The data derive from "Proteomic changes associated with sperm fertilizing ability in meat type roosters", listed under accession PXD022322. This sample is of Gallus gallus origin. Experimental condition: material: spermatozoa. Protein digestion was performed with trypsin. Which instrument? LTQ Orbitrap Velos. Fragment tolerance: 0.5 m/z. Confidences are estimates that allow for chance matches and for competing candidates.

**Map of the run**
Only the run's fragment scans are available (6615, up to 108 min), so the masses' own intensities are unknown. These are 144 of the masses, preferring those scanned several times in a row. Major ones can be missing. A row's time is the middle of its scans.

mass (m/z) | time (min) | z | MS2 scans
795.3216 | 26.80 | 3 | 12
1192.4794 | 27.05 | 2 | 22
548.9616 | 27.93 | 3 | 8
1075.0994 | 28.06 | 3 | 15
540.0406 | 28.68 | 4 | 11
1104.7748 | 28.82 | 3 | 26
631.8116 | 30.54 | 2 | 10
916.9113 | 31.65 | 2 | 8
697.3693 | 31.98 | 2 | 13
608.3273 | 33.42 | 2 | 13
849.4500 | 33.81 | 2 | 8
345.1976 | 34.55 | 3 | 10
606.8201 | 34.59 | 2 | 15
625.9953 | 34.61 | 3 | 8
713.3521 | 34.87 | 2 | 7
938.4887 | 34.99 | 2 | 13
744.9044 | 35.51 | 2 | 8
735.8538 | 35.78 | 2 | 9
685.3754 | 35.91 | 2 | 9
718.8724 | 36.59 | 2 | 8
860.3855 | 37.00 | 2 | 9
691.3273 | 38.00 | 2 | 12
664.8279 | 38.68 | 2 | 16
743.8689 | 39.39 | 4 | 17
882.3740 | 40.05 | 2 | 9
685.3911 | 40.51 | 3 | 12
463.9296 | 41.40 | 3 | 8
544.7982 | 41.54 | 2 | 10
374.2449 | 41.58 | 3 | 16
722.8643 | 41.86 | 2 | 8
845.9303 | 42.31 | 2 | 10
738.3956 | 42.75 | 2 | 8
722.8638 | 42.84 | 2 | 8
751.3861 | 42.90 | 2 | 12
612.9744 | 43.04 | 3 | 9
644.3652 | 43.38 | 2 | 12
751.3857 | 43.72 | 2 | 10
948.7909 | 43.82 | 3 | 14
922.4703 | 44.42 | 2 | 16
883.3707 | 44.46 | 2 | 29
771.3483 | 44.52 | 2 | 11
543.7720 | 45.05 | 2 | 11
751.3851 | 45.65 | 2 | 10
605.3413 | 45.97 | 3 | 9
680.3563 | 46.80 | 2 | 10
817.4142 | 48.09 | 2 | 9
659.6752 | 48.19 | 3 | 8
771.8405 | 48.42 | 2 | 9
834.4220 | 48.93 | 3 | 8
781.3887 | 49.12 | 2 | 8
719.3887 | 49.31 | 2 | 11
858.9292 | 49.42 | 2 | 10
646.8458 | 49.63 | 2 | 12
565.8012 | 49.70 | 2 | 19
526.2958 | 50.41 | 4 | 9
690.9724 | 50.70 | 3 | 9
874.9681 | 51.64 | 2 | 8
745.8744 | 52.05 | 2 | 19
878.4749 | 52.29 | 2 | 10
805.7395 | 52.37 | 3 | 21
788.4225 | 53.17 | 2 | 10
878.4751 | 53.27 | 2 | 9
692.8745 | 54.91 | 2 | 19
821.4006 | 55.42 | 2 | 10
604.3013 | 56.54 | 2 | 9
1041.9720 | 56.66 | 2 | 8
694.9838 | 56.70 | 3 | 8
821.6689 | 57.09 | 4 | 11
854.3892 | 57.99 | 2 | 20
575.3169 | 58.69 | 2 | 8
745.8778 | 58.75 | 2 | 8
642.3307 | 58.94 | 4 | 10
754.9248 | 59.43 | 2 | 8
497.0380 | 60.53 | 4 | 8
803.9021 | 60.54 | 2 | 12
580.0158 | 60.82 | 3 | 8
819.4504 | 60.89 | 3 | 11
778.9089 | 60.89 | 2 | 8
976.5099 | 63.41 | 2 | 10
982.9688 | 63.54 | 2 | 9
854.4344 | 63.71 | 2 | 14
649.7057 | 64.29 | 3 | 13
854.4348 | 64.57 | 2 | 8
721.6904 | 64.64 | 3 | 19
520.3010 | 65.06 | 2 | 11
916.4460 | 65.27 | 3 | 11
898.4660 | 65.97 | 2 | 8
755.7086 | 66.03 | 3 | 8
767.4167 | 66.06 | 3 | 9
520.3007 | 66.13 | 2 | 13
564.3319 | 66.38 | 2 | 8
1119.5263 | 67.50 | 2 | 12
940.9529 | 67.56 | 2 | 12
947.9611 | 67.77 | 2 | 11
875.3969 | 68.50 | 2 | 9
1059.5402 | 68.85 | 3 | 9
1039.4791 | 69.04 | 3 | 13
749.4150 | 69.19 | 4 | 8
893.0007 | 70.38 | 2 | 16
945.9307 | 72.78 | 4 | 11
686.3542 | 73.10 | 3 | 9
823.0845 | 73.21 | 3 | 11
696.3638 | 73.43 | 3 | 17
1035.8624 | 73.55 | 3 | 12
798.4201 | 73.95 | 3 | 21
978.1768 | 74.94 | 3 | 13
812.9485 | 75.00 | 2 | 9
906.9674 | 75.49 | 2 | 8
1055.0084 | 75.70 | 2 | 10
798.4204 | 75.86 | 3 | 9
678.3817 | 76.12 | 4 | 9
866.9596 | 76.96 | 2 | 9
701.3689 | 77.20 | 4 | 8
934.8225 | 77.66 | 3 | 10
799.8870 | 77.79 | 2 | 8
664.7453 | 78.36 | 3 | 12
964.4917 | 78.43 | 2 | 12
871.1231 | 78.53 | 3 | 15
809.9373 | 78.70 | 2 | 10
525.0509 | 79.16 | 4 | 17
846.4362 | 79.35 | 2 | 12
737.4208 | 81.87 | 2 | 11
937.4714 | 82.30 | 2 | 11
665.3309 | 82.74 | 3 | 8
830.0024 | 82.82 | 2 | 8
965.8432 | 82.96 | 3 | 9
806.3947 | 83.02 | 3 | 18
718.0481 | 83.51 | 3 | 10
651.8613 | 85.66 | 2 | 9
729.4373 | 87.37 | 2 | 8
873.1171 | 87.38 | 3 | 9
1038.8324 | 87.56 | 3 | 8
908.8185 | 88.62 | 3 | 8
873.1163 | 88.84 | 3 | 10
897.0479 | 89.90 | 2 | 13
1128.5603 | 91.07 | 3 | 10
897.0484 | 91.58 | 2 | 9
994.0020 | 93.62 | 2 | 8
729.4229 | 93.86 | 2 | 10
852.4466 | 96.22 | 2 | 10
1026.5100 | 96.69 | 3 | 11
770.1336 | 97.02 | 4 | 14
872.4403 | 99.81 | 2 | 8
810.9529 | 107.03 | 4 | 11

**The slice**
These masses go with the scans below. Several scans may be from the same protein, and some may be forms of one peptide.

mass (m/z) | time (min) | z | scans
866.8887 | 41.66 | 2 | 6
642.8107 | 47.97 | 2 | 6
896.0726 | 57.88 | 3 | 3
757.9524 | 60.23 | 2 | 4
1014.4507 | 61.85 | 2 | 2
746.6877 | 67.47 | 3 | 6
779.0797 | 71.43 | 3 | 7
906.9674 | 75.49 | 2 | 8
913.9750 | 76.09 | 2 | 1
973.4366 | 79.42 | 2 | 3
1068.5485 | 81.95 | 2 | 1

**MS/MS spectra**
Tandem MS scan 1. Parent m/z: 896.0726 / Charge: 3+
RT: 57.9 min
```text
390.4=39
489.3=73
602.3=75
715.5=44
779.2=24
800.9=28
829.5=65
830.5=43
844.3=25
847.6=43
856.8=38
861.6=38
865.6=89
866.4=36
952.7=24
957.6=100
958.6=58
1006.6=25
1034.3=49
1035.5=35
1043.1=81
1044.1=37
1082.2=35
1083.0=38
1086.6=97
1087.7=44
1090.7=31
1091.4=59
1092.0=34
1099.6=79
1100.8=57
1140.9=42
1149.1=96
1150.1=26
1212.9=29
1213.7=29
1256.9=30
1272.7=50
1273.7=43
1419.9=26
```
Hits:
- C(+57.02)C(+57.02)KQSDINTC(+57.02)FGEEGANLIVQSR, 99%
What each peak is: 390.4 is y3, 489.3 is y4, 602.3 is y5, 715.5 is y6, 829.5 is y7, 957.6 is y9, 1086.6 is y10, 1272.7 is y12, 1419.9 is y13, 779.2 is b6, 1006.6 is b8, 800.9 is b13^2+, 865.6 is b14^2+, 1043.1 is b18^2+, 1099.6 is b19^2+, 1149.1 is b20^2+, 1212.9 is b21^2+, 1256.9 is b22^2+, 1090.7 is b19-H2O^2+, 830.5 is y7 13C, 958.6 is y9 13C, 1087.7 is y10 13C, 1273.7 is y12 13C

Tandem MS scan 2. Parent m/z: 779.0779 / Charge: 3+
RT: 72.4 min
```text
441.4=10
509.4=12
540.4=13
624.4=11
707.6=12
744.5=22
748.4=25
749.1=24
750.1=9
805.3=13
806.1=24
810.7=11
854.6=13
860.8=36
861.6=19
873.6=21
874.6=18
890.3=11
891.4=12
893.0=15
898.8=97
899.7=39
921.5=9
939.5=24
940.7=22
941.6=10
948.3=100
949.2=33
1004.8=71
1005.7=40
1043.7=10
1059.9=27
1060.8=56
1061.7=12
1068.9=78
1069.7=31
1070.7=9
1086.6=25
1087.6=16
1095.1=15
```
Hits:
- AKQIVWNGPVGVFEWDKFSK, 99%
What each peak is: 509.4 is y4, 624.4 is y5, 939.5 is y7, 1086.6 is y8, 748.4 is y13^2+, 805.3 is y14^2+, 898.8 is y15^2+, 948.3 is y16^2+, 1004.8 is y17^2+, 1068.9 is y18^2+, 441.4 is b4, 540.4 is b5, 1095.1 is b19^2+, 921.5 is y7-H2O, 1087.6 is y8 13C

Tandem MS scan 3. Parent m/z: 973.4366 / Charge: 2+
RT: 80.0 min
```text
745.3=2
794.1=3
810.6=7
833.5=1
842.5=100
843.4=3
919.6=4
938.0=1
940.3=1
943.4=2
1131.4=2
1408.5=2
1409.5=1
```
Hits:
- YVPPPFNPDM(+15.99)FSFDEK, 90%
What each peak is: 919.6 is y7, 794.1 is y13^2+, 842.5 is y14^2+, 1408.5 is b12, 1409.5 is b12 13C

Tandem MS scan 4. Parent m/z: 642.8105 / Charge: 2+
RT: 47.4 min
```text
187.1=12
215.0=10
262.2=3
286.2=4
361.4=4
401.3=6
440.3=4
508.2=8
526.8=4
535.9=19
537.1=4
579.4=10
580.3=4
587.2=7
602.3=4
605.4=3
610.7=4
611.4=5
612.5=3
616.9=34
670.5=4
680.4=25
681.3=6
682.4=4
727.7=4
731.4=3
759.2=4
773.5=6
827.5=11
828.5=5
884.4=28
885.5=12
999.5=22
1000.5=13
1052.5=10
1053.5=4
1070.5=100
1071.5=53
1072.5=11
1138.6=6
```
Hits:
- TIADGFTAM(+15.99)VDK, 99%
What each peak is: 262.2 is y2, 361.4 is y3, 508.2 is y4, 579.4 is y5, 680.4 is y6, 827.5 is y7, 884.4 is y8, 999.5 is y9, 1070.5 is y10, 535.9 is y10^2+, 215.0 is b2, 286.2 is b3, 401.3 is b4, 605.4 is b6, 1138.6 is b11, 1052.5 is y10-H2O, 526.8 is y10-H2O^2+, 440.3 is b5-H2O, 587.2 is b6-H2O, 187.1 is a2, 580.3 is y5 13C, 681.3 is y6 13C, 828.5 is y7 13C, 885.5 is y8 13C, 1000.5 is y9 13C, 1071.5 is y10 13C

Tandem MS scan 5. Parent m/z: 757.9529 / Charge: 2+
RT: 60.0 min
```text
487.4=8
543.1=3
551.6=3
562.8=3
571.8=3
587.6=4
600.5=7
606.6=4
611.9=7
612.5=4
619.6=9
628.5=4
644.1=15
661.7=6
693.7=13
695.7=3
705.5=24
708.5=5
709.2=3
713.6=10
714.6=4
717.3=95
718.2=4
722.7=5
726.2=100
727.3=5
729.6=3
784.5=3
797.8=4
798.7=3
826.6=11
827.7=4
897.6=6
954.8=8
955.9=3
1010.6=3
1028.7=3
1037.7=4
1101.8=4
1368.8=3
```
Hits:
- EVGQM(+15.99)KLLINLIK, 99%
What each peak is: 487.4 is y4, 600.5 is y5, 713.6 is y6, 826.6 is y7, 954.8 is y8, 1101.8 is y9, 551.6 is y9^2+, 644.1 is y11^2+, 693.7 is y12^2+, 1028.7 is b9, 1368.8 is b12, 784.5 is b7-H2O, 897.6 is b8-H2O, 1010.6 is b9-H2O, 619.6 is b11-H2O^2+, 714.6 is y6 13C, 827.7 is y7 13C, 955.9 is y8 13C

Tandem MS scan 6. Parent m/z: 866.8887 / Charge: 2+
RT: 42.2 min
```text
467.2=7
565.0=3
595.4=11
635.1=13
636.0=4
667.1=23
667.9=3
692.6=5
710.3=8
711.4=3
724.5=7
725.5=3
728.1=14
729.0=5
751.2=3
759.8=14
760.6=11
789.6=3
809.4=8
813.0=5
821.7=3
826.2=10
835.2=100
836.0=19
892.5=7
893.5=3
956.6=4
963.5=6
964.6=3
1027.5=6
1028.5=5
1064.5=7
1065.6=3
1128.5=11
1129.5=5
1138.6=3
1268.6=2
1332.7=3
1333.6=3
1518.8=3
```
Relative to scan 4, the neutral mass is about 448.16 Da heavier. Shared peaks include that scan's b11. Shifted by that mass: that scan's y2 to 710.3 (y5 here), y3 to 809.4 (y6 here), y4 to 956.6 (y7 here), y5 to 1027.5 (y8 here), y6 to 1128.5 (y9 here).
Hits:
- TIADGFTAM(+15.99)VDKC(+57.02)C(+57.02)K, 99%
What each peak is: 467.2 is y3, 595.4 is y4, 710.3 is y5, 809.4 is y6, 956.6 is y7, 1027.5 is y8, 1128.5 is y9, 565.0 is y9^2+, 1332.7 is y11, 667.1 is y11^2+, 724.5 is y12^2+, 1518.8 is y13, 759.8 is y13^2+, 1138.6 is b11, 711.4 is y5 13C, 1028.5 is y8 13C, 1129.5 is y9 13C, 1333.6 is y11 13C

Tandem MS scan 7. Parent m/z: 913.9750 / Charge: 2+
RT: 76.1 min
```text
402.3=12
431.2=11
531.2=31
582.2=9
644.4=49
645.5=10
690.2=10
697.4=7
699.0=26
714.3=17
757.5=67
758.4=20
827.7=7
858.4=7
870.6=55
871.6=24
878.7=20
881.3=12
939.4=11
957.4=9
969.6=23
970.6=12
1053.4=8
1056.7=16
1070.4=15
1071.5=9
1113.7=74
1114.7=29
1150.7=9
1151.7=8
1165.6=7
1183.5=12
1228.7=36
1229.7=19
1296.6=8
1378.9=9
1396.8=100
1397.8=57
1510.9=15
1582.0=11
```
Hits:
- AC(+71.04)ANPADGSVILLENLR, 90%
What each peak is: 402.3 is y3, 531.2 is y4, 644.4 is y5, 757.5 is y6, 870.6 is y7, 969.6 is y8, 1056.7 is y9, 1113.7 is y10, 1228.7 is y11, 1396.8 is y13, 699.0 is y13^2+, 1510.9 is y14, 1582.0 is y15, 878.7 is y16^2+, 431.2 is b4, 714.3 is b7, 858.4 is b9, 957.4 is b10, 1070.4 is b11, 1183.5 is b12, 1296.6 is b13, 582.2 is b6-NH3, 697.4 is b7-NH3, 939.4 is b10-H2O, 1053.4 is b11-NH3, 1165.6 is b12-H2O, 645.5 is y5 13C, 758.4 is y6 13C, 871.6 is y7 13C, 970.6 is y8 13C, 1071.5 is b11 13C, 1114.7 is y10 13C, 1229.7 is y11 13C, 1397.8 is y13 13C

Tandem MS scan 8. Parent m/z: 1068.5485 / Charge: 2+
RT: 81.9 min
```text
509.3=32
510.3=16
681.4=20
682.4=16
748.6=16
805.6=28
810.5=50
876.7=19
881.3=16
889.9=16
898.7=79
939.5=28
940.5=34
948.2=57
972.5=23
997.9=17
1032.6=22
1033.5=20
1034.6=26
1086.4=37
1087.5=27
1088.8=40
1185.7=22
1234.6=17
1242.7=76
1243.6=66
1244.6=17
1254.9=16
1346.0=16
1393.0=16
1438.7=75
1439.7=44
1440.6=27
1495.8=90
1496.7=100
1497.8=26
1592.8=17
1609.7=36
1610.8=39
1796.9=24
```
Relative to scan 2, this peptide measures about 199.13 Da lighter. Shared peaks include that scan's y4, y7, y8, y13^2+, y14^2+, y15^2+ and y16^2+.
Hits:
- QIVWNGPVGVFEWDKFSK, 99%
What each peak is: 509.3 is y4, 810.5 is y6, 939.5 is y7, 1086.4 is y8, 1185.7 is y9, 1242.7 is y10, 1438.7 is y12, 1495.8 is y13, 748.6 is y13^2+, 1609.7 is y14, 805.6 is y14^2+, 898.7 is y15^2+, 948.2 is y16^2+, 1592.8 is y14-NH3, 681.4 is b6-NH3, 1032.6 is b10-H2O, 1087.5 is y8 13C, 1243.6 is y10 13C, 1439.7 is y12 13C, 1496.7 is y13 13C, 1610.8 is y14 13C

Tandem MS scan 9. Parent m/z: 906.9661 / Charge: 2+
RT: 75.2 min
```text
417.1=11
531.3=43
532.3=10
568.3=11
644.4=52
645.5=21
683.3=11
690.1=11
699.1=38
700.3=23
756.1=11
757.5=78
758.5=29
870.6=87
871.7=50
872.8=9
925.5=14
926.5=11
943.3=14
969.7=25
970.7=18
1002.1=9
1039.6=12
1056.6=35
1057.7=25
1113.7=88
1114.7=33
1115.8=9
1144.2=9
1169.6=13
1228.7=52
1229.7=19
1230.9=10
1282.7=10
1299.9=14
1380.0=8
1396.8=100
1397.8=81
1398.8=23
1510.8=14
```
Relative to scan 7, the neutral mass is about 14.02 Da lighter. Shared peaks include that scan's y7, y8, y9, y10, y11, y13, y13^2+ and y14. Shifted by that mass: that scan's b4 to 417.1, b7 to 700.3, b10 to 943.3, b12 to 1169.6, b13 to 1282.7.
Hits:
- AC(+57.02)ANPADGSVILLENLR, 99%
What each peak is: 531.3 is y4, 644.4 is y5, 757.5 is y6, 870.6 is y7, 969.7 is y8, 1056.6 is y9, 1113.7 is y10, 1228.7 is y11, 1299.9 is y12, 1396.8 is y13, 699.1 is y13^2+, 1510.8 is y14, 756.1 is y14^2+, 417.1 is b4, 700.3 is b7, 943.3 is b10, 1169.6 is b12, 1282.7 is b13, 690.1 is y13-H2O^2+, 568.3 is b6-NH3, 683.3 is b7-NH3, 925.5 is b10-H2O, 1039.6 is b11-NH3, 532.3 is y4 13C, 645.5 is y5 13C, 758.5 is y6 13C, 871.7 is y7 13C, 970.7 is y8 13C, 1057.7 is y9 13C, 1114.7 is y10 13C, 1229.7 is y11 13C, 1397.8 is y13 13C

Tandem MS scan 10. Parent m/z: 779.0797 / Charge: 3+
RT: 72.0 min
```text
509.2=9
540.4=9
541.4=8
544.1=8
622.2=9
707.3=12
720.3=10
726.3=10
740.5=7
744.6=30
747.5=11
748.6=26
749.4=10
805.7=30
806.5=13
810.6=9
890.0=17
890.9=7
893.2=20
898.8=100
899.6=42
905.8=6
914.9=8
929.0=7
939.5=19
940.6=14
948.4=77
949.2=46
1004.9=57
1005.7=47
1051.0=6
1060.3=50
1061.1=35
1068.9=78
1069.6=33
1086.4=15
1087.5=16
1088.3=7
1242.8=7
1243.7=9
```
The same precursor as scan 2 and at about the same time. Recurring here: that scan's y4, y8, y13^2+, y14^2+, y15^2+, y16^2+, y17^2+ and y18^2+.
Hits:
- AKQIVWNGPVGVFEWDKFSK, 99%
What each peak is: 509.2 is y4, 1086.4 is y8, 1242.8 is y10, 622.2 is y10^2+, 720.3 is y12^2+, 748.6 is y13^2+, 805.7 is y14^2+, 898.8 is y15^2+, 948.4 is y16^2+, 1004.9 is y17^2+, 1068.9 is y18^2+, 540.4 is b5, 726.3 is b6, 939.5 is y7 or y16-NH3^2+

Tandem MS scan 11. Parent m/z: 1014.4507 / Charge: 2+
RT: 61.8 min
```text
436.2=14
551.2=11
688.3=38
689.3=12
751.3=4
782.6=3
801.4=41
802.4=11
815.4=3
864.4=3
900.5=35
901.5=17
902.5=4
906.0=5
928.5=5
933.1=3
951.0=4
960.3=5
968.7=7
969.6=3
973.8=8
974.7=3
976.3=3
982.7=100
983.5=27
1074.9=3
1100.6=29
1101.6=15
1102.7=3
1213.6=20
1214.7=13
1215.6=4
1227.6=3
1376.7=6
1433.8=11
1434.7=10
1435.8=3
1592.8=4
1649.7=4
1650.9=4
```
Hits:
- M(+15.99)AC(+57.02)SEGYLSIVIHDTC(+57.02)R, 99%
What each peak is: 436.2 is y3, 551.2 is y4, 688.3 is y5, 801.4 is y6, 900.5 is y7, 1100.6 is y9, 1213.6 is y10, 1376.7 is y11, 1433.8 is y12, 1649.7 is y14, 815.4 is b7, 928.5 is b8, 1227.6 is b11, 1592.8 is b14, 689.3 is y5 13C, 802.4 is y6 13C, 901.5 is y7 13C, 1101.6 is y9 13C, 1214.7 is y10 13C, 1434.7 is y12 13C, 1650.9 is y14 13C

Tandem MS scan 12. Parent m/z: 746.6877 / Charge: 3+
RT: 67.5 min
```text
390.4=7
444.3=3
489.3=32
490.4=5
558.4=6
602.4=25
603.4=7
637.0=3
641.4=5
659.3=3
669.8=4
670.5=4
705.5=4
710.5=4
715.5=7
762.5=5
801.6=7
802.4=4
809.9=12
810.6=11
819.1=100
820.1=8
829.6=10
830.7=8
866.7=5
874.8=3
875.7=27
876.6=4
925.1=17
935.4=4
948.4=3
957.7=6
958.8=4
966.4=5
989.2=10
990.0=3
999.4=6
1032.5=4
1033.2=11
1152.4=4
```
Relative to scan 1, this peptide measures about 448.15 Da lighter. Shared peaks include that scan's y3, y4, y5, y6, y7 and y9. Moved by the same mass, divided by the ion's charge: scan 1's b8 to 558.4 (b5 here), b18^2+ to 819.1 (b15^2+ here), b19^2+ to 875.7 (b16^2+ here), b20^2+ to 925.1 (b17^2+ here), b21^2+ to 989.2 (b18^2+ here).
Hits:
- QSDINTC(+57.02)FGEEGANLIVQSR, 99%
What each peak is: 390.4 is y3, 489.3 is y4, 602.4 is y5, 715.5 is y6, 829.6 is y7, 957.7 is y9, 637.0 is y12^2+, 710.5 is y13^2+, 444.3 is b4, 558.4 is b5, 659.3 is b6, 966.4 is b8, 1152.4 is b10, 705.5 is b13^2+, 762.5 is b14^2+, 819.1 is b15^2+, 875.7 is b16^2+, 925.1 is b17^2+, 989.2 is b18^2+, 948.4 is b8-H2O, 809.9 is b15-H2O^2+, 490.4 is y4 13C, 603.4 is y5 13C, 958.8 is y9 13C

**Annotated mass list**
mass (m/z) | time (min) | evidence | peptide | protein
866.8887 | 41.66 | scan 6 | TIADGFTAM(+15.99)VDKC(+57.02)C(+57.02)K | ALB
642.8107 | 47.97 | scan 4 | TIADGFTAM(+15.99)VDK | ALB
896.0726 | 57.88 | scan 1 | C(+57.02)C(+57.02)KQSDINTC(+57.02)FGEEGANLIVQSR | ALB
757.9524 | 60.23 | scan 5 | EVGQM(+15.99)KLLINLIK | ALB
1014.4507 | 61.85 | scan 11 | M(+15.99)AC(+57.02)SEGYLSIVIHDTC(+57.02)R | ALB
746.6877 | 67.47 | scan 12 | QSDINTC(+57.02)FGEEGANLIVQSR | ALB
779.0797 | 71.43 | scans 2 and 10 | AKQIVWNGPVGVFEWDKFSK | PGK
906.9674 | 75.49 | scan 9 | AC(+57.02)ANPADGSVILLENLR | PGK (or a close relative)
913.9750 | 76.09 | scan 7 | AC(+71.04)ANPADGSVILLENLR | PGK (or a close relative)
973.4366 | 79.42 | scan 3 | YVPPPFNPDM(+15.99)FSFDEK | ALB
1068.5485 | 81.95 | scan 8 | QIVWNGPVGVFEWDKFSK | PGK

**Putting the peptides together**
- Scans 1, 3, 4, 5, 6, 11 and 12: 7 peptides of Albumin (ALB, P19121). These scans cover residues 474-490, 525-540, 550-562 and 574-608 of its 615 residues.
- Scans 2, 7, 8, 9 and 10: 3 peptides of Phosphoglycerate kinase (PGK, P51903). These scans cover residues 107-123 and 331-350 of its 417 residues. 1 of the peptides could also come from a close relative.